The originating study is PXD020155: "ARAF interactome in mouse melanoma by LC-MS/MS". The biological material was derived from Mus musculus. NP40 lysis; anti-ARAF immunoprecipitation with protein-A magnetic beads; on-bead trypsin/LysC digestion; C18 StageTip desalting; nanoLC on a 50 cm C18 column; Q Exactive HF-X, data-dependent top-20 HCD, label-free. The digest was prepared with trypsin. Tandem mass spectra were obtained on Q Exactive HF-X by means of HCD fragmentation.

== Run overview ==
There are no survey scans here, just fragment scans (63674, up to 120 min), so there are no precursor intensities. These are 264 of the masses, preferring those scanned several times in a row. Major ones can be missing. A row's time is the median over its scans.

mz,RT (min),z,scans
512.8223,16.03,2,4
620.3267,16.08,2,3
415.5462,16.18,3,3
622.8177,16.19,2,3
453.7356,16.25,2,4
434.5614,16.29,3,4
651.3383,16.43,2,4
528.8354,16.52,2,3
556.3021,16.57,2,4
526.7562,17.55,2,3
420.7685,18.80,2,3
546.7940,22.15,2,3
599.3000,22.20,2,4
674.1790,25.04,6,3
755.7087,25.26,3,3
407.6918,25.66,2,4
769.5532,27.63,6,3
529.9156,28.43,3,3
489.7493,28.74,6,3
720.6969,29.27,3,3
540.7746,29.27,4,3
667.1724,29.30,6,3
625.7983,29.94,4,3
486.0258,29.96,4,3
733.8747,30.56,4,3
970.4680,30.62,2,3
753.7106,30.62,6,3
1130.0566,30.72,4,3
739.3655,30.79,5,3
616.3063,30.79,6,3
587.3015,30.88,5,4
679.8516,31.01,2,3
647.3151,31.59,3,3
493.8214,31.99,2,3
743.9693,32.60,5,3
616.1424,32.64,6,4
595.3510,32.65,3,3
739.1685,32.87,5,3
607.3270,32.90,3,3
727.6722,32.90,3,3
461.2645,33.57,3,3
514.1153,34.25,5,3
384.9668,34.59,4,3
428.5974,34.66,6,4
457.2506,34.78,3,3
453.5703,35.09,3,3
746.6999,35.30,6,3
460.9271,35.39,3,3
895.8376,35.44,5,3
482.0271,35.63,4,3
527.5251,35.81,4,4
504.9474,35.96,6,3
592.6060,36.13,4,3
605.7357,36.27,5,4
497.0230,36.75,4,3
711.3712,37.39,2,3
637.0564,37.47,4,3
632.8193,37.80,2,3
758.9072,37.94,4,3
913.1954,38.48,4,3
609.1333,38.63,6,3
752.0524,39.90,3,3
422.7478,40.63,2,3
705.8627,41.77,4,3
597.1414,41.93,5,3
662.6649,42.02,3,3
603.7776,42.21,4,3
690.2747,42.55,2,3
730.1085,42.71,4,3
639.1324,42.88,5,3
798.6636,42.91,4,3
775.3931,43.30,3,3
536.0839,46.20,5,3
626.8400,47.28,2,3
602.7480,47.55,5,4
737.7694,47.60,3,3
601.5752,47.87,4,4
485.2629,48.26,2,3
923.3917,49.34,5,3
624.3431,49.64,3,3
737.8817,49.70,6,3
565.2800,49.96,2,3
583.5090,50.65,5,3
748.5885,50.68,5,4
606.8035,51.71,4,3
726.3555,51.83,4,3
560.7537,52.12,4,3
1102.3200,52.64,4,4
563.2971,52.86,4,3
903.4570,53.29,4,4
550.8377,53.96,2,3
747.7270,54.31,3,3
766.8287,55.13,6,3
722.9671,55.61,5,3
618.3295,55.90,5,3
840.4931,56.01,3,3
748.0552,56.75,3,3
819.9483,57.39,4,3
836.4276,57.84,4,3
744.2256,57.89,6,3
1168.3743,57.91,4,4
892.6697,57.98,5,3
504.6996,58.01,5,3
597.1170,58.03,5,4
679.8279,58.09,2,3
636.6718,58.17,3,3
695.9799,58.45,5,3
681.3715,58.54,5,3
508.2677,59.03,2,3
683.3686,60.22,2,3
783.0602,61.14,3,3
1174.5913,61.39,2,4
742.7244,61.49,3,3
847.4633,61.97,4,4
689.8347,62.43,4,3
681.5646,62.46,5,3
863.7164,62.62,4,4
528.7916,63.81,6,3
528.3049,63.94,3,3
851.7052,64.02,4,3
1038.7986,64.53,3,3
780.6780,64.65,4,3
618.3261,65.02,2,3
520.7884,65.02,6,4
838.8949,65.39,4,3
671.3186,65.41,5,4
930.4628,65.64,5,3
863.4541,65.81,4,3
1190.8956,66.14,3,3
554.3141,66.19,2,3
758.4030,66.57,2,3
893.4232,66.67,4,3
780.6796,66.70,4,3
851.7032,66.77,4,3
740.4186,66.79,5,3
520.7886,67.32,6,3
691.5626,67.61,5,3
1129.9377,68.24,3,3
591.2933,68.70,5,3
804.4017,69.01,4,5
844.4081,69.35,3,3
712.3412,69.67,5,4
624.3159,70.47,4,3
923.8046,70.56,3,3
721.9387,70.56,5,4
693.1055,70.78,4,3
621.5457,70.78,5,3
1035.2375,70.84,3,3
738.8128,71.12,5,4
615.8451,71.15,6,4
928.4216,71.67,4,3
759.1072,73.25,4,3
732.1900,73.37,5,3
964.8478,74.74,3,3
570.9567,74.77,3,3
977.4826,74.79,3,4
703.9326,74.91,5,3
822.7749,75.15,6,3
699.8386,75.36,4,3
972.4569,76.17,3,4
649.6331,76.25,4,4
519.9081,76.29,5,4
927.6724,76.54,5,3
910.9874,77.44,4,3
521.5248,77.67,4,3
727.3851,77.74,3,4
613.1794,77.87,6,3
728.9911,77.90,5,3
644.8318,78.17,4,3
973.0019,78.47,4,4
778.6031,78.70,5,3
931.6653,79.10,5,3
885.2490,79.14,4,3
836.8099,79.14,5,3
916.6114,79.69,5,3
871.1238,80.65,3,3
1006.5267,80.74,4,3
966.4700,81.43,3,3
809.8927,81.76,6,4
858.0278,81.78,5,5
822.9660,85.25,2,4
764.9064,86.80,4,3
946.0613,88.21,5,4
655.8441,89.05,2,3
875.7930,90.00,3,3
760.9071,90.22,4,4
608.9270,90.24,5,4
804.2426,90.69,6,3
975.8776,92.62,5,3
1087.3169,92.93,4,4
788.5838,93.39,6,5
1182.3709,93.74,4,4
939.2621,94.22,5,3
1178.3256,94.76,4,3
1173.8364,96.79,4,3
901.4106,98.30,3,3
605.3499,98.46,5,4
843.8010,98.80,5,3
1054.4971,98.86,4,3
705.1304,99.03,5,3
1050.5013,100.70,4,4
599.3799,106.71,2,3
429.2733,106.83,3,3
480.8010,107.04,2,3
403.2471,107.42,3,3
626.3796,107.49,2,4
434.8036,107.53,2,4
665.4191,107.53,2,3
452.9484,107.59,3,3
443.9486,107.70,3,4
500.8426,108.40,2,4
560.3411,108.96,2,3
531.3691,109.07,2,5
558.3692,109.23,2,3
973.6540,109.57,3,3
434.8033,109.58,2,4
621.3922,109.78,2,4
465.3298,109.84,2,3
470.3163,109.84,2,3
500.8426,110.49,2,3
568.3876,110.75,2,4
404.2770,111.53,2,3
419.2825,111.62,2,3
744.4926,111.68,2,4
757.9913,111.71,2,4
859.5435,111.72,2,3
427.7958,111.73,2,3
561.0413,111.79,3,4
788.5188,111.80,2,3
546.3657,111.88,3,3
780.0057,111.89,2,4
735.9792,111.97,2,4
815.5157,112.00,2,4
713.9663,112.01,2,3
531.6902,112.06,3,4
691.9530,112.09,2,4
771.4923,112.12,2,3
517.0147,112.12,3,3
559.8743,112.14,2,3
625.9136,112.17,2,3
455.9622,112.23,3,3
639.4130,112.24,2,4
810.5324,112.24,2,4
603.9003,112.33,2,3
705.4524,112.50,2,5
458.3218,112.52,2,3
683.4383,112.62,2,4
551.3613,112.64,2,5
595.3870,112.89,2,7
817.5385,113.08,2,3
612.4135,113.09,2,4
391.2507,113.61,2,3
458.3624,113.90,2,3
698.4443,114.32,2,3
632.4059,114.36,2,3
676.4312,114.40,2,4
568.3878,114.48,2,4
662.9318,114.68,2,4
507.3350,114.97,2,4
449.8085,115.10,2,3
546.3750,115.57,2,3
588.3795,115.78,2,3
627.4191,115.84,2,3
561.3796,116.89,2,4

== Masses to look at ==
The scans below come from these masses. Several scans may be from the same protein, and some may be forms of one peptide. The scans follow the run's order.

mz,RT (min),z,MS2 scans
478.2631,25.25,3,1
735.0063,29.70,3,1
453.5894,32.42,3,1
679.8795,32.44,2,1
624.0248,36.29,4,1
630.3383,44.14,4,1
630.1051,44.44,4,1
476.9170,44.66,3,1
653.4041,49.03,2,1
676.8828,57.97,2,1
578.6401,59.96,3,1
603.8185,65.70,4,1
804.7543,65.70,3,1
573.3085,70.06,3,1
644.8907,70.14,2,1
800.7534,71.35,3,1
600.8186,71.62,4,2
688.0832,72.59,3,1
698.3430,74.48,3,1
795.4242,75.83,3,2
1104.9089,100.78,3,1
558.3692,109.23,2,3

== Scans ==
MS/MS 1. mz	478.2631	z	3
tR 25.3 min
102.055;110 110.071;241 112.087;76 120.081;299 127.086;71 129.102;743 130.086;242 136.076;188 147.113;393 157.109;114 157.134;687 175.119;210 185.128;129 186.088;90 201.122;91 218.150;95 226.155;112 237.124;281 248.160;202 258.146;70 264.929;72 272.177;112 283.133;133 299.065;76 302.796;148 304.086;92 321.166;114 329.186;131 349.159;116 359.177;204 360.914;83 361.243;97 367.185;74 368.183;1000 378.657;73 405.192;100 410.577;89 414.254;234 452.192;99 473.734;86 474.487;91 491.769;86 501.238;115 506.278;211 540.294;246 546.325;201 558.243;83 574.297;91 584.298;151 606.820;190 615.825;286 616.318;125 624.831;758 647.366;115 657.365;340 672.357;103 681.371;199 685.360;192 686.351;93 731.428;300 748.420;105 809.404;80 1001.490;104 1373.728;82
Plausible peptides: {"ALSRAGETTGQLTK": "99%"}
Protein: a variant or close relative of IgE-binding protein (Iap, P03975)
Ion assignments:
  624.831 y12²⁺
  129.102 y1-H2O
  157.134 a2
  147.113 y1
  657.365 a7
  615.825 y12-H2O²⁺
  130.086 y1-NH3
  248.160 y2
  546.325 y5
  681.371 y13²⁺
  685.360 b7
  185.128 b2
  616.318 y12-NH3²⁺
  647.366 y6
  102.055 Imm-E
  748.420 y7
  672.357 y13-H2O²⁺
  361.243 y3
  112.087 Imm-R-NH3

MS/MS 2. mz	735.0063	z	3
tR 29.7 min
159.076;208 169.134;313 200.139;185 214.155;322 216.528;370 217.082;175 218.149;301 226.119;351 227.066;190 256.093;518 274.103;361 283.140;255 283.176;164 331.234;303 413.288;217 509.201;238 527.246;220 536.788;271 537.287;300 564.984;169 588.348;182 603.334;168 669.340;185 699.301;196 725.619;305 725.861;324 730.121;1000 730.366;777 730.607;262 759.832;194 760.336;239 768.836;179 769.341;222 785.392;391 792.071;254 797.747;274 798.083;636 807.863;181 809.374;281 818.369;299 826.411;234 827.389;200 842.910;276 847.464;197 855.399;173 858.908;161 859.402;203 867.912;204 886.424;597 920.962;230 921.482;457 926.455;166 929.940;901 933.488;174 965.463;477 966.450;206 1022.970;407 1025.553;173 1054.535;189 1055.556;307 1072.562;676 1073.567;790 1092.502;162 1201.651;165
Plausible peptides: {"GTDASSDTQEAVNRHGAMEVK": "90%"}
Protein: DNA-directed RNA polymerase I subunit RPA34 (Polr1g, Q76KJ5)
Ion assignments:
  929.940 y17²⁺
  886.424 y16²⁺
  256.093 b3-H2O
  965.463 y18²⁺
  1022.970 y19²⁺
  785.392 y14²⁺
  274.103 b3
  725.861 y13-H2O²⁺
  842.910 y15²⁺
  159.076 b2

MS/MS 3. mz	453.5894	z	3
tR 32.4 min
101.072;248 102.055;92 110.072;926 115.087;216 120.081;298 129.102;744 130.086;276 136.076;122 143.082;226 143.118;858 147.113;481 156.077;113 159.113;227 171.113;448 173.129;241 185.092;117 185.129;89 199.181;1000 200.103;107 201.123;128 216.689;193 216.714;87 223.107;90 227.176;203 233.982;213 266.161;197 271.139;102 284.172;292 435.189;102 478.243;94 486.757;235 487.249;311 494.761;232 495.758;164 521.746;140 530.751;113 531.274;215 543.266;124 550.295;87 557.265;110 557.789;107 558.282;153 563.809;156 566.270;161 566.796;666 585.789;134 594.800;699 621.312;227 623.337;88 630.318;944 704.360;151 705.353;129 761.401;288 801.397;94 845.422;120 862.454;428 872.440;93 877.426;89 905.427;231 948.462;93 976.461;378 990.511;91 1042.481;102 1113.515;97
Plausible peptides: {"LIAAQTGTRWNK": "99%"}
Protein: Ubiquitin-like protein 5 (Ubl5, Q9EPV8)
Ion assignments:
  199.181 a2
  129.102 y1-H2O
  566.796 y10²⁺
  147.113 y1
  862.454 y7
  487.249 y8-NH3²⁺
  761.401 y6
  130.086 y1-NH3
  101.072 Imm-Q
  486.757 y8-H2O²⁺
  531.274 y9²⁺
  227.176 b2
  495.758 y8²⁺
  558.282 y10-NH3²⁺
  845.422 y7-NH3
  557.789 y10-H2O²⁺
  271.139 int AAQ
  990.511 y8
  623.337 y11²⁺

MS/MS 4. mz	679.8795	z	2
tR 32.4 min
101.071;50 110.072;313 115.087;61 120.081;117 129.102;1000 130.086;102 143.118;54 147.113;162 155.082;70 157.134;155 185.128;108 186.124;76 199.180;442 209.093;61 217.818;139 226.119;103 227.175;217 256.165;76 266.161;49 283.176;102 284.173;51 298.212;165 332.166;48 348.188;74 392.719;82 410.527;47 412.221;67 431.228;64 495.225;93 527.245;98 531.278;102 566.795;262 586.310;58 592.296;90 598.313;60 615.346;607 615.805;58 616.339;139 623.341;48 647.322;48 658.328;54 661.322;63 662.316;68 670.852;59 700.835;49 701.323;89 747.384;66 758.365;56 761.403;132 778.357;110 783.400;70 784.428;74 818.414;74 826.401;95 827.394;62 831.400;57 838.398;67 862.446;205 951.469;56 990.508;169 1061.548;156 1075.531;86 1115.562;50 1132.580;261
Same neutral mass as scan 3, in a different charge state and at about the same time. Shared peaks include that scan's b2, y1, y6, y7, y8, y9²⁺, y10²⁺ and y11²⁺.
Plausible peptides: {"LIAAQTGTRWNK": "99%"}
Protein: Ubiquitin-like protein 5 (Ubl5, Q9EPV8)
Ion assignments:
  129.102 y1-H2O
  199.180 a2
  566.795 y10²⁺
  1132.580 y10
  227.175 b2
  862.446 y7
  990.508 y8
  298.212 b3
  147.113 y1
  1061.548 y9
  761.403 y6
  531.278 y9²⁺
  130.086 y1-NH3
  256.165 int IAA
  598.313 b11-NH3²⁺
  586.310 y4-NH3
  101.071 Imm-Q
  1115.562 y10-NH3
  623.341 y11²⁺

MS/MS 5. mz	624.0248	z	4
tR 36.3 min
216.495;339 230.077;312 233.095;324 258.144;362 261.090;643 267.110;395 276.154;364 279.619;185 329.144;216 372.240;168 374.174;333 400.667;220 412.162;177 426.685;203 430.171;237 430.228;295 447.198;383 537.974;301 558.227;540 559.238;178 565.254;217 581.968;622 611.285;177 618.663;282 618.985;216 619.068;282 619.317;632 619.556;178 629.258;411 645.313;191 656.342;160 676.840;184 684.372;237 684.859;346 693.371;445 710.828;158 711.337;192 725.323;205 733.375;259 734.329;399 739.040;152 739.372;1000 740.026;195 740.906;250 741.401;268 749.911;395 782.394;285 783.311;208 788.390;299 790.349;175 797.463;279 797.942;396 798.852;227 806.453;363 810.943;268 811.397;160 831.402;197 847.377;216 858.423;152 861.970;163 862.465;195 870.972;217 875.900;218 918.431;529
Plausible peptides: {"HEYQANGPEDLNRTC[Glutathione]IAEK": "80%"}
Protein: Destrin (Dstn, Q9R0P5), if the peptide is right
Ion assignments:
  558.227 b4
  629.258 b5
  734.329 y10²⁺
  267.110 b2
  276.154 y2
  258.144 y2-H2O
  430.171 b3
  798.852 y11²⁺
  400.667 b7²⁺
  875.900 y13²⁺
  565.254 y12³⁺
  847.377 y12²⁺
  783.311 b7-NH3
  725.323 y10-H2O²⁺
  279.619 b4²⁺
  412.162 b3-H2O
  790.349 y11-NH3²⁺

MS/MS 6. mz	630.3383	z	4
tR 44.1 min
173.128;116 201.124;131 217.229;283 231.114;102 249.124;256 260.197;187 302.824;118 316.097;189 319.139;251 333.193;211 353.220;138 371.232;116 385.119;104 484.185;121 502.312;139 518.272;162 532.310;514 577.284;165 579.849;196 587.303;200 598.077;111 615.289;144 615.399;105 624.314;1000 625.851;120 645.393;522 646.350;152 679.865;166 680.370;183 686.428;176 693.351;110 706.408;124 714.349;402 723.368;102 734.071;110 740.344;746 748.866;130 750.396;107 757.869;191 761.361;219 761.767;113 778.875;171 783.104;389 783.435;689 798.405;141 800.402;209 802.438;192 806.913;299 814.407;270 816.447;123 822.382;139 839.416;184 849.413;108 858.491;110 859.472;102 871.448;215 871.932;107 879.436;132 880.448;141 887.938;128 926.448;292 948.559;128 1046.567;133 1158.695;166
Plausible peptides: unknown

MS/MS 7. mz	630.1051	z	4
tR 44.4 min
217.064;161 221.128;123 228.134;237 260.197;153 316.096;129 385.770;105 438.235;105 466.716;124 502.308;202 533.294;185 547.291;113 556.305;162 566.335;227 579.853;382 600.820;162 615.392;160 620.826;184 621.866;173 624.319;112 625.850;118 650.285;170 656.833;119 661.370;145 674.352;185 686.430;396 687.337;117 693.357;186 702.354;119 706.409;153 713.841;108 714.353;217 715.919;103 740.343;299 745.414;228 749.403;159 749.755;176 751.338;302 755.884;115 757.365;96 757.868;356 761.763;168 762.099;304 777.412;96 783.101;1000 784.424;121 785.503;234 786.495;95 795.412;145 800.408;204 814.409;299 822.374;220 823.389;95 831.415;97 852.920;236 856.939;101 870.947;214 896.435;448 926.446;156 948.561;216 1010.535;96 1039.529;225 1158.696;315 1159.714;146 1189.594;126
Plausible peptides: {"AVTEM[Oxidation]NGRIVGSKPLYVALAQRK": "90%"}
Protein: Polyadenylate-binding protein (Pabpc4, Q6PHQ9)
Ion assignments:
  783.101 y21³⁺
  686.430 y6
  579.853 y10²⁺
  1158.696 y10
  785.503 y7
  948.561 y8
  502.308 y4
  615.392 y5
  706.409 y19³⁺
  625.850 precursor-NH3⁴⁺
  715.919 y13²⁺

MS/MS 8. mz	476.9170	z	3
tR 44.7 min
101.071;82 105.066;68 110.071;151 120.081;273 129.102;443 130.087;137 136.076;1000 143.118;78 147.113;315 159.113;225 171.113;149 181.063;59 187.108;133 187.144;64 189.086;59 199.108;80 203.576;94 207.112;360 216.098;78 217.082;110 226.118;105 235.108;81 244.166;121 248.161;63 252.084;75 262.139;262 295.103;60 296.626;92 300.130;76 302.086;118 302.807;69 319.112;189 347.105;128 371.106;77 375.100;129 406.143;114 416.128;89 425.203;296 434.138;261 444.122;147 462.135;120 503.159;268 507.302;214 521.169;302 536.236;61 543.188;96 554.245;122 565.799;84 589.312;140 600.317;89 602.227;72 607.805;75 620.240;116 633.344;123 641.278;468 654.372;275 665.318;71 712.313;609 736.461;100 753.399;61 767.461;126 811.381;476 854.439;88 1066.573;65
Plausible peptides: {"YAQNGQLFGRFK": "99%"}
Protein: Probable helicase with zinc finger domain (Helz, Q6DFV5)
Ion assignments:
  136.076 Imm-Y
  129.102 y1-H2O
  207.112 a2
  147.113 y1
  654.372 y5
  120.081 Imm-F
  507.302 y4
  589.312 y10-NH3²⁺
  130.087 y1-NH3
  767.461 y6
  633.344 y11²⁺
  101.071 Imm-Q
  235.108 b2
  300.130 int QNG
  1066.573 y9

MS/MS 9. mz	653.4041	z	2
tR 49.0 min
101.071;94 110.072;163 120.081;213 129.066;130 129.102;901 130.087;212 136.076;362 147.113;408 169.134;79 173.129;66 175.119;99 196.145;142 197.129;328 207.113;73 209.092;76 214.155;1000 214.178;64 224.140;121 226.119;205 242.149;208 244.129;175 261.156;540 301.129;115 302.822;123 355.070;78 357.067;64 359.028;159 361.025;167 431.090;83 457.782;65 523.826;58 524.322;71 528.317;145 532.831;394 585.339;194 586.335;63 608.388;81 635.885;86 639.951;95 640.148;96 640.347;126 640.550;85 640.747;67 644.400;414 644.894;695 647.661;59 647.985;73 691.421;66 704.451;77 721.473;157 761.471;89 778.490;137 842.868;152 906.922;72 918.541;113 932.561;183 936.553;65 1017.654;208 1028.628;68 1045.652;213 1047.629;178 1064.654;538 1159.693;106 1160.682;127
Plausible peptides: {"QIPRILGPGLNK": "99%"}
Protein: Large ribosomal subunit protein uL1 (Rpl10a, P53026)
Ion assignments:
  214.155 a2
  129.102 y1-H2O
  644.894 precursor-NH3²⁺
  261.156 y2
  1064.654 y10
  644.400 precursor-H2O²⁺
  147.113 y1
  532.831 y10²⁺
  1045.652 b10
  130.087 y1-NH3
  242.149 b2
  1017.654 a10
  585.339 y6
  932.561 b9
  1047.629 y10-NH3
  244.129 y2-NH3
  721.473 b6
  528.317 y5
  778.490 b7
  224.140 b2-H2O
  1159.693 b11
  101.071 a1
  761.471 b7-NH3
  608.388 b5
  704.451 b6-NH3
  524.322 y10-NH3²⁺
  1028.628 b10-NH3
  457.782 b9-H2O²⁺

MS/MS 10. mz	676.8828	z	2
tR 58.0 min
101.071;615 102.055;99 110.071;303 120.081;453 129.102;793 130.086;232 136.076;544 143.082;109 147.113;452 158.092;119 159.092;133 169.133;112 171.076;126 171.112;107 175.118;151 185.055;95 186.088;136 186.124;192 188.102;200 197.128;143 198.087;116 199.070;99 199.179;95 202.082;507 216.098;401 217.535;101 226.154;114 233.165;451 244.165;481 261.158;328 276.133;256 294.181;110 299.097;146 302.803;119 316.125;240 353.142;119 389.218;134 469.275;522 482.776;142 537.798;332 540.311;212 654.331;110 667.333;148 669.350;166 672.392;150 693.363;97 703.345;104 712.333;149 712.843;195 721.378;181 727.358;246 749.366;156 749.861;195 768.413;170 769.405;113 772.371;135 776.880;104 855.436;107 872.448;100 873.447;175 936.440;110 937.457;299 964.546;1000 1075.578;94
Plausible peptides: {"IFQPVVEAPGAPK": "99%"}
Protein: Death-inducer obliterator 1 (Dido1, Q8C9B9)
Ion assignments:
  964.546 y10
  129.102 y1-H2O
  101.071 Imm-Q
  469.275 y5
  244.165 y2
  120.081 Imm-F
  147.113 y1
  233.165 a2
  537.798 y11-H2O²⁺
  261.158 b2
  130.086 y1-NH3
  540.311 y6
  768.413 y8
  669.350 y7
  482.776 y10²⁺
  389.218 b3
  226.154 y2-H2O
  102.055 Imm-E
  1075.578 y11-NH3

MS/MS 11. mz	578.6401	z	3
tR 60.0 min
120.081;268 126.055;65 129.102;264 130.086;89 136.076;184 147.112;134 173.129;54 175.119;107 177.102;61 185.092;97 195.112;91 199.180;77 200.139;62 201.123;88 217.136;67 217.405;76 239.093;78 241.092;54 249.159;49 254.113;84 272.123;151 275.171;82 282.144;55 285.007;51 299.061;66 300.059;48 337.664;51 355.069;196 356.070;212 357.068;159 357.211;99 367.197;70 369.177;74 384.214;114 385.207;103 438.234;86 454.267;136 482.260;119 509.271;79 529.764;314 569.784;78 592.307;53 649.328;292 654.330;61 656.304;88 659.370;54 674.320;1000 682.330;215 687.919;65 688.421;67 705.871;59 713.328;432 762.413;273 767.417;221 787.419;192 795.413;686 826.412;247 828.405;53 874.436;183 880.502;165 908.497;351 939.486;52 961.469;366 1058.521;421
Plausible peptides: {"FGRYSALIIGM[Oxidation]AYGAK": "99%"}
Protein: ATP synthase F(0) complex subunit e, mitochondrial (Atp5me, Q06185)
Ion assignments:
  795.413 b7
  713.328 y7
  908.497 b8
  649.328 y7-CH4SO
  762.413 y8-CH4SO
  120.081 Imm-F
  129.102 y1-H2O
  826.412 y8
  767.417 a7
  682.330 b6
  136.076 Imm-Y
  880.502 a8
  147.112 y1
  130.086 y1-NH3
  201.123 y2-NH3
  656.304 y6
  438.234 y4
  275.171 y3
  509.271 y5
  200.139 y2-H2O
  177.102 a2
  592.307 y6-CH4SO
  939.486 y9

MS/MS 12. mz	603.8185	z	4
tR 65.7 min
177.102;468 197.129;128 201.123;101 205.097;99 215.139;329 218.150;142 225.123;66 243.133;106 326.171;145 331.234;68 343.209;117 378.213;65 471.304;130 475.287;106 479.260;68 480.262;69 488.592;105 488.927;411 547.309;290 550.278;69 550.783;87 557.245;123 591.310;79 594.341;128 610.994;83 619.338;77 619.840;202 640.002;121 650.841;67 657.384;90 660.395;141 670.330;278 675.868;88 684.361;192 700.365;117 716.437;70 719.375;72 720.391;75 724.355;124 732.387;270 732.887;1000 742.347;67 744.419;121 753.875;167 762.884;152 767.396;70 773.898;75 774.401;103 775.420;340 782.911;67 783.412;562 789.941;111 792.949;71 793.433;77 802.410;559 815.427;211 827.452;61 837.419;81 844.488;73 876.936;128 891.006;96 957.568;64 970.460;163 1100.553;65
Plausible peptides: {"SGQHFLIPQRADSSLDLSELAK": "90%"}
Protein: GIT ArfGAP 2 (Git2, E9PVA6)
Ion assignments:
  783.412 b7
  775.420 y7
  547.309 y5
  670.330 b6
  732.387 b20³⁺
  815.427 y15²⁺
  753.875 b14-H2O²⁺
  762.884 b14²⁺
  218.150 y2
  660.395 y6
  876.936 b16²⁺
  557.245 b5
  201.123 y2-NH3
  619.338 y17³⁺
  719.375 b13²⁺
  479.260 y9-H2O²⁺
  331.234 y3

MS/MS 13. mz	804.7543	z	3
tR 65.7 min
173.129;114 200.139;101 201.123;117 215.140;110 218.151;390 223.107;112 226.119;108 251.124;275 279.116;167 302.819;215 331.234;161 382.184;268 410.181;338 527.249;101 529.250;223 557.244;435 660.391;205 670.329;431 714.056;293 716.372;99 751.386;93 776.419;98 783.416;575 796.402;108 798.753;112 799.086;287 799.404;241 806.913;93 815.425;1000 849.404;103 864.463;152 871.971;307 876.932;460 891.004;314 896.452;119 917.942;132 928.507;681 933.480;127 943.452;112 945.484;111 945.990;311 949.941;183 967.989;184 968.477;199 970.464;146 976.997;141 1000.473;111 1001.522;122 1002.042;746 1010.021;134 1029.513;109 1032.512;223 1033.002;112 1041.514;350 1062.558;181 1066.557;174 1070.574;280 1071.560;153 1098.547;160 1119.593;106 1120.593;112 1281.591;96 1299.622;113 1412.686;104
The same neutral mass as scan 12, at another charge and at about the same time. Recurring here: scan 12's b5, b6, b7, b16²⁺, y2, y3, y6 and y15²⁺.
Plausible peptides: {"SGQHFLIPQRADSSLDLSELAK": "99%"}
Protein: GIT ArfGAP 2 (Git2, E9PVA6)
Ion assignments:
  815.425 y15²⁺
  1002.042 y18²⁺
  928.507 y17²⁺
  783.416 b7
  876.932 b16²⁺
  557.244 b5
  670.329 b6
  218.151 y2
  1041.514 b19²⁺
  410.181 b4
  871.971 y16²⁺
  714.056 y19³⁺
  799.086 precursor-NH3³⁺
  1070.574 y19²⁺
  382.184 a4
  529.250 a5
  1032.512 b19-H2O²⁺
  660.391 y6
  968.477 b18-NH3²⁺
  967.989 b18-H2O²⁺
  1062.558 y10
  331.234 y3
  976.997 b18²⁺
  933.480 b17²⁺
  201.123 y2-NH3
  798.753 precursor-H2O³⁺
  1033.002 b19-NH3²⁺
  226.119 int PQ
  200.139 y2-H2O
  806.913 y15-NH3²⁺

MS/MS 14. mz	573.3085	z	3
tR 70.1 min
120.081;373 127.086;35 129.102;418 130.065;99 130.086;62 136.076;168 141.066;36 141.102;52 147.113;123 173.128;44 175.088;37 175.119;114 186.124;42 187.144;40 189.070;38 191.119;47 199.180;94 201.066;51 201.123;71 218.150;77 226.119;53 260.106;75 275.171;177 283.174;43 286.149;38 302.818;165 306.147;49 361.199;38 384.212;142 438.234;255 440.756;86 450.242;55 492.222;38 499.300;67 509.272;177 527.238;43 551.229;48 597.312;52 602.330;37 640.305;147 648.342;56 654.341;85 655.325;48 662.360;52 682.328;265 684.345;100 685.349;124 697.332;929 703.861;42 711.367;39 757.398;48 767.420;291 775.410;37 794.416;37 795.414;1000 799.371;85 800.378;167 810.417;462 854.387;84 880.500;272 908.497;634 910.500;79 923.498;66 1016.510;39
Compared with scan 11, this peptide measures about 15.99 Da lighter. Recurring here: scan 11's b6, b7, b8, y1, y3, y4 and y5. Moved by the same mass: that scan's y6 to 640.305, y7 to 697.332, y8 to 810.417, y9 to 923.498.
Plausible peptides: {"FGRYSALIIGMAYGAK": "99%"}
Protein: ATP synthase F(0) complex subunit e, mitochondrial (Atp5me, Q06185)
Ion assignments:
  795.414 b7
  697.332 y7
  908.497 b8
  810.417 y8
  129.102 y1-H2O
  120.081 Imm-F
  767.420 a7
  880.500 a8
  682.328 b6
  438.234 y4
  509.272 y5
  275.171 y3
  136.076 Imm-Y
  640.305 y6
  147.113 y1
  218.150 y2
  260.106 int GMA
  201.123 y2-NH3
  923.498 y9
  130.086 y1-NH3
  306.147 b5²⁺
  189.070 int GM
  361.199 b3

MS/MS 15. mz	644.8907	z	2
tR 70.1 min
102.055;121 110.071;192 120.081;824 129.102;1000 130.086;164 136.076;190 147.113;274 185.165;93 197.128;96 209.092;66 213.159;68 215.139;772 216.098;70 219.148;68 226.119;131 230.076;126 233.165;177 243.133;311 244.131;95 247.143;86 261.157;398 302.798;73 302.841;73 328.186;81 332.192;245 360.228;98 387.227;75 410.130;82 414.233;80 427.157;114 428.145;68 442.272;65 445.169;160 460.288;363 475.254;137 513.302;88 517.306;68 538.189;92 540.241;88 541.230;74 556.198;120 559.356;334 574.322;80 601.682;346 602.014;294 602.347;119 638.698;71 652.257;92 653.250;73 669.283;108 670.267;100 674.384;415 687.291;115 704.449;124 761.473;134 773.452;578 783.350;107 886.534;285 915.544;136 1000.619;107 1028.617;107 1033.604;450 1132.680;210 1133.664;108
Relative to scan 9, the neutral mass is about 17.03 Da lighter. The peaks in common include scan 9's y1 and y2. Shifted by that mass: that scan's b6 to 704.449, b7 to 761.473, b9 to 915.544, b10 to 1028.617.
Plausible peptides: {"[Gln->pyro-Glu]-QIPRILGPGLNK": "90%"}
Protein: Large ribosomal subunit protein uL1 (Rpl10a, P53026)
Ion assignments:
  129.102 y1-H2O
  261.157 y2
  147.113 y1
  130.086 y1-NH3
  915.544 b9
  761.473 b7
  704.449 b6
  1028.617 b10
  197.128 a2
  244.131 y2-NH3
  414.233 y4-NH3

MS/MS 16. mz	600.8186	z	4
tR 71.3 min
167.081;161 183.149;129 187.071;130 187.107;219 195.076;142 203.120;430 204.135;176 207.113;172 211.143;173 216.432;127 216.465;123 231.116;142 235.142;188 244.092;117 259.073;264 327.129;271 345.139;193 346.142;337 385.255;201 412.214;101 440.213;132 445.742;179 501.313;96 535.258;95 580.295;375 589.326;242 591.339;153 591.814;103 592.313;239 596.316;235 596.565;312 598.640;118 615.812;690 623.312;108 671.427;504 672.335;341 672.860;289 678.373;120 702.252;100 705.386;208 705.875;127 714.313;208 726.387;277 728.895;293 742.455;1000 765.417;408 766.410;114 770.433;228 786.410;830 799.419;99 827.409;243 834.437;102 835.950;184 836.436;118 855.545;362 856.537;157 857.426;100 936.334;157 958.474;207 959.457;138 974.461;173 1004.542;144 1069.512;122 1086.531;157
Plausible peptides: {"QM[Oxidation]LGERLFPLIQTMHSNLAGK": "90%"}
Protein: Polyadenylate-binding protein (Pabpc4, Q6PHQ9)
Ion assignments:
  596.565 precursor-NH3⁴⁺
  726.387 y7
  259.073 b2-NH3
  827.409 b7-NH3
  589.326 y6
  592.313 b10-H2O²⁺
  596.316 precursor-H2O⁴⁺
  187.107 y2-NH3
  705.386 y13²⁺
  958.474 y9
  204.135 y2
  1086.531 y10
  1069.512 y10-NH3
  857.426 y8
  535.258 y10-NH3²⁺

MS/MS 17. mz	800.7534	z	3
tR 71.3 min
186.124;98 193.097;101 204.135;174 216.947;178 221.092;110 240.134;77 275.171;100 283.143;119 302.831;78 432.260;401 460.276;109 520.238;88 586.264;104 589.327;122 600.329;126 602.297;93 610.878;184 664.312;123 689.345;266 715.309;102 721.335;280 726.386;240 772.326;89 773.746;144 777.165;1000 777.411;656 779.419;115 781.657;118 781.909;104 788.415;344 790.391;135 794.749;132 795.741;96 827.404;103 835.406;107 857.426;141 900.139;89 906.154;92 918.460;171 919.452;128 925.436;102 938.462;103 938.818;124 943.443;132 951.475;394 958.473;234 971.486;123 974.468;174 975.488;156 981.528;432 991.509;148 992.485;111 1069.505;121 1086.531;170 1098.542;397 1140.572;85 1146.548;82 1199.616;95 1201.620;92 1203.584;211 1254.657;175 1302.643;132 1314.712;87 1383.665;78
The same neutral mass as scan 16, in a different charge state and at about the same time. Recurring here: scan 16's y2, y6, y7, y8, y9 and y10.
Plausible peptides: {"QM[Oxidation]LGERLFPLIQTMHSNLAGK": "90%"}
Protein: Polyadenylate-binding protein (Pabpc4, Q6PHQ9)
Ion assignments:
  726.386 y7
  958.473 y9
  974.468 b8-NH3
  204.135 y2
  1086.531 y10
  857.426 y8
  794.749 precursor-H2O³⁺
  589.327 y6
  1069.505 y10-NH3
  779.419 precursor-CH4SO³⁺
  827.404 b7-NH3
  275.171 y3
  1199.616 y11
  1314.712 b11
Probably co-isolated: KGFVPNM[Oxidation]QVEGVFYVNDALEK (3+), giving b2 186.124, b4 432.260, y4 460.276, y6 689.345, y7 788.415, b7 790.391, y8 951.475, y9 1098.542, b11 1203.584, b12 1302.643, y12 1383.665

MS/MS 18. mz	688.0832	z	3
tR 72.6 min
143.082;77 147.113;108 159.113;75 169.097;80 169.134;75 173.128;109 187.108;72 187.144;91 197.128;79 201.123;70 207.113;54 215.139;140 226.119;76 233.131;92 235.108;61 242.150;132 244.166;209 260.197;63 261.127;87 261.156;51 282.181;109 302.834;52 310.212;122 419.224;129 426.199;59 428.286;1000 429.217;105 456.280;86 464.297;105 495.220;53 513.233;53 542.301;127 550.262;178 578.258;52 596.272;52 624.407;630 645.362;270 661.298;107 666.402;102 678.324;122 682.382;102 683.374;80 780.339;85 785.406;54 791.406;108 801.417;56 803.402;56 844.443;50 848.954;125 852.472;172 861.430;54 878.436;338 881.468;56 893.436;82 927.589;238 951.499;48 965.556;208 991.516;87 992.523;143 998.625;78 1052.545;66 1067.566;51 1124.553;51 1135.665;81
Plausible peptides: {"SVAAARGPAALVAPASVITIVK": "90%"}
Protein: Transcription factor MafF (Maff, O54791)
Ion assignments:
  927.589 y9
  965.556 b11
  852.472 b10
  147.113 y1
  464.297 y9²⁺
  1135.665 b13
  169.097 b2-H2O
  998.625 y10
  159.113 a2
  187.108 b2

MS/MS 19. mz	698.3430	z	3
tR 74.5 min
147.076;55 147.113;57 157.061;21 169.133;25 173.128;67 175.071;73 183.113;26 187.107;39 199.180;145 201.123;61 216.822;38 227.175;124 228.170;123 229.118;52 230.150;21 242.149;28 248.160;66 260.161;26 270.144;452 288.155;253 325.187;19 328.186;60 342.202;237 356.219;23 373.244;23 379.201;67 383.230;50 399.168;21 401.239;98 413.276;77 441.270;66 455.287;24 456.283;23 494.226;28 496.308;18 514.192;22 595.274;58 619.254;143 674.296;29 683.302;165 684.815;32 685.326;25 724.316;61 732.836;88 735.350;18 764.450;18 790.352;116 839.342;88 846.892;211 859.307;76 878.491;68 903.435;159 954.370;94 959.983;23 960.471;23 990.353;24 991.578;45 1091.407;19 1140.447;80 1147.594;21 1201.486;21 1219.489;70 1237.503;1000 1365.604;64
Plausible peptides: {"SSILLDVKPWDDETDMTK": "99%"}
Protein: Elongation factor 1-beta (Eef1b, O70251)
Ion assignments:
  1237.503 y10
  270.144 b3-H2O
  288.155 b3
  342.202 int LLD
  846.892 y14²⁺
  683.302 y11²⁺
  903.435 y15²⁺
  199.180 int IL-CO
  619.254 y10²⁺
  227.175 int IL
  228.170 int VK
  790.352 y13²⁺
  401.239 b4
  954.370 y8
  839.342 y7
  732.836 y12²⁺
  1140.447 y9
  175.071 b2
  1219.489 y10-H2O
  173.128 int SI-CO
  379.201 y3
  248.160 y2
  441.270 int LLDV
  1365.604 y11
  201.123 int SI
  724.316 y6
  328.186 int LDV
  595.274 y5
  147.113 y1
  147.076 a2
  229.118 int LD
  383.230 b4-H2O
  674.296 y11-H2O²⁺
  494.226 y4
  183.113 int SI-H2O
  260.161 a3
  455.287 int ILLD
  373.244 a4
  959.983 y16²⁺
  456.283 int LDVK
  514.192 int PWDD
  157.061 b2-H2O
  230.150 y2-H2O
  399.168 int PWD
  496.308 b5-H2O

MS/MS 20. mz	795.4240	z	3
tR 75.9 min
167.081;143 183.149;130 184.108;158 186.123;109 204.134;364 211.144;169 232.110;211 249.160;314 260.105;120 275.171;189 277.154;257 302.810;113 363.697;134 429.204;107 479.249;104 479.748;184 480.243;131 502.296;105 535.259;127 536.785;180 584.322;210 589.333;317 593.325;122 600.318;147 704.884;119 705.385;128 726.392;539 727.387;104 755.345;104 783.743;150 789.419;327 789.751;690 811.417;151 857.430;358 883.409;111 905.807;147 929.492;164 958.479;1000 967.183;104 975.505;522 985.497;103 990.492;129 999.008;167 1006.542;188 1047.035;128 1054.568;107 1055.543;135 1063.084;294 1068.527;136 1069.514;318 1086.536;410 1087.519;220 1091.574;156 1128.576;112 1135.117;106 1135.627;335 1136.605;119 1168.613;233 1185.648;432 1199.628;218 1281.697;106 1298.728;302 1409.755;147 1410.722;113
Relative to scan 17, this peptide measures about 15.99 Da lighter. The peaks in common include scan 17's y2, y3, y6, y7, y8, y9, y10 and y11. Moved by the same mass: scan 17's b11 to 1298.728.
Plausible peptides: {"QMLGERLFPLIQTMHSNLAGK": "99%"}
Protein: Polyadenylate-binding protein (Pabpc4, Q6PHQ9)
Ion assignments:
  958.479 y9
  789.751 precursor-NH3³⁺
  726.392 y7
  975.505 b8
  1185.648 b10
  1086.536 y10
  204.134 y2
  857.430 y8
  789.419 precursor-H2O³⁺
  1069.514 y10-NH3
  589.333 y6
  1298.728 b11
  1063.084 y19²⁺
  1168.613 b10-NH3
  1199.628 y11
  232.110 a2
  584.322 b10-H2O²⁺
  275.171 y3
  1006.542 y18²⁺
  479.748 y9²⁺
  536.785 b9²⁺
  211.144 int PL
  999.008 b17²⁺
  811.417 b7-NH3
  1409.755 y13
  600.318 y11²⁺
  1068.527 y10-H2O
  1055.543 b18²⁺
  363.697 y7²⁺
  183.149 int PL-CO
  990.492 b17-NH3²⁺
  1047.035 b18-NH3²⁺
  705.385 y13²⁺
  535.259 y10-NH3²⁺
  593.325 b10²⁺
  260.105 b2
  704.884 b12-H2O²⁺
  186.123 y2-H2O
  1281.697 b11-NH3
  502.296 y5
  479.249 b8-H2O²⁺

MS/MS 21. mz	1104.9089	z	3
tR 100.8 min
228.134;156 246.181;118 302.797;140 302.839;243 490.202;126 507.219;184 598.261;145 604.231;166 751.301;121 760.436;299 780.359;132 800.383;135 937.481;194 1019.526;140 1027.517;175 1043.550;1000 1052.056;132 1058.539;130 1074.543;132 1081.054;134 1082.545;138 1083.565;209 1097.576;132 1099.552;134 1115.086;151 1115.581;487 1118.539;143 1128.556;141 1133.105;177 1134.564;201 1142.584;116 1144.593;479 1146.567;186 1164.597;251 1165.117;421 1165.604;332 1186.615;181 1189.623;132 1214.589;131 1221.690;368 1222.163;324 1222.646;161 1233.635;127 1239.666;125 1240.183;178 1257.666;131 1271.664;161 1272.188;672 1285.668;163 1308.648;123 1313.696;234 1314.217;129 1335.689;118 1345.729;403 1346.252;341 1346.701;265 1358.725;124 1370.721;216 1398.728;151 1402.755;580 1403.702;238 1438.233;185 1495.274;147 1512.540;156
Plausible peptides: {"YGTNANFTLVQ[Deamidated]LDRLAGM[Oxidation]ALTPADWQTVVK via the M+2 peak": "90%"}
Protein: IgE-binding protein (Iap, P03975)
Ion assignments:
  1043.550 y9
  1272.188 y23²⁺
  1402.755 y25²⁺
  1115.581 y20²⁺
  1144.593 y10
  1165.117 y21²⁺
  1345.729 y24²⁺
  760.436 y6
  1134.564 b21²⁺
  1438.233 y26²⁺
  507.219 b5
  1240.183 y23-CH4SO²⁺
  1027.517 b19²⁺
  604.231 b6-NH3
  1495.274 y27²⁺
  598.261 int PADWQ
  1257.666 y11
  490.202 b5-NH3
  1239.666 y11-H2O
  751.301 b7-NH3
  246.181 y2

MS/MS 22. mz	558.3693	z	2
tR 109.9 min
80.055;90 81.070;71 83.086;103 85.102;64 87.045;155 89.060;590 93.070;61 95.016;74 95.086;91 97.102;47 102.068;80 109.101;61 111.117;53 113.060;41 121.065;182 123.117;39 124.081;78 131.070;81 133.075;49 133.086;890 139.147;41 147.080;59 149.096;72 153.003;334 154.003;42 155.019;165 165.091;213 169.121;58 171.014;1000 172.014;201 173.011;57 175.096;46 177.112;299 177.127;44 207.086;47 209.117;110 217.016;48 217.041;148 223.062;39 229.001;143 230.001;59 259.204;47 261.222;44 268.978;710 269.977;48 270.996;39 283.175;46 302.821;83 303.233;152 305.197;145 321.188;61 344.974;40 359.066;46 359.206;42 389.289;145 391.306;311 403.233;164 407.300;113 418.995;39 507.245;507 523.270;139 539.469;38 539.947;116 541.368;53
Plausible peptides: none found

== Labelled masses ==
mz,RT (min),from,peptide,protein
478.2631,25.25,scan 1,ALSRAGETTGQLTK,a variant or close relative of Iap
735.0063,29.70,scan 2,GTDASSDTQEAVNRHGAMEVK,Polr1g
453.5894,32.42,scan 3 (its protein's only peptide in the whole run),LIAAQTGTRWNK,Ubl5 (rests on one peptide)
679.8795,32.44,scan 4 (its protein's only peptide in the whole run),LIAAQTGTRWNK,Ubl5 (rests on one peptide)
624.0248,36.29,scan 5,HEYQANGPEDLNRTC[Glutathione]IAEK (uncertain),"Dstn, if the peptide is right"
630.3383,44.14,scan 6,not assigned,-
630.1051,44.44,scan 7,AVTEM[Oxidation]NGRIVGSKPLYVALAQRK,Pabpc4
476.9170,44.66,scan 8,YAQNGQLFGRFK,Helz
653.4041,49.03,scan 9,QIPRILGPGLNK,Rpl10a
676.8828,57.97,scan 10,IFQPVVEAPGAPK,Dido1
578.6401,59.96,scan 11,FGRYSALIIGM[Oxidation]AYGAK,Atp5me
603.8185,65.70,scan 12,SGQHFLIPQRADSSLDLSELAK,Git2
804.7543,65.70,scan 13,SGQHFLIPQRADSSLDLSELAK,Git2
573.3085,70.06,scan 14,FGRYSALIIGMAYGAK,Atp5me
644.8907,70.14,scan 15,[Gln->pyro-Glu]-QIPRILGPGLNK,Rpl10a
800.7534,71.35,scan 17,QM[Oxidation]LGERLFPLIQTMHSNLAGK,Pabpc4
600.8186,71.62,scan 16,QM[Oxidation]LGERLFPLIQTMHSNLAGK,Pabpc4
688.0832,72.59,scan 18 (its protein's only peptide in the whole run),SVAAARGPAALVAPASVITIVK,Maff (rests on one peptide)
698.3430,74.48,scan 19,SSILLDVKPWDDETDMTK,Eef1b
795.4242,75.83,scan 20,QMLGERLFPLIQTMHSNLAGK,Pabpc4
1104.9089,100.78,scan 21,YGTNANFTLVQ[Deamidated]LDRLAGM[Oxidation]ALTPADWQTVVK via the M+2 peak,Iap
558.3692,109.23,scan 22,"probably a PEG-type polymer or detergent, one of a series with steps of C2H4O",-

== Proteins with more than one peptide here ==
- Scans 1 and 21: 2 peptides of IgE-binding protein (Iap, P03975) or of its close relatives.
- Scans 7, 16, 17 and 20: 2 peptides of Polyadenylate-binding protein (Pabpc4, Q6PHQ9). These scans cover residues 349-371 and 585-605 of its 660 residues.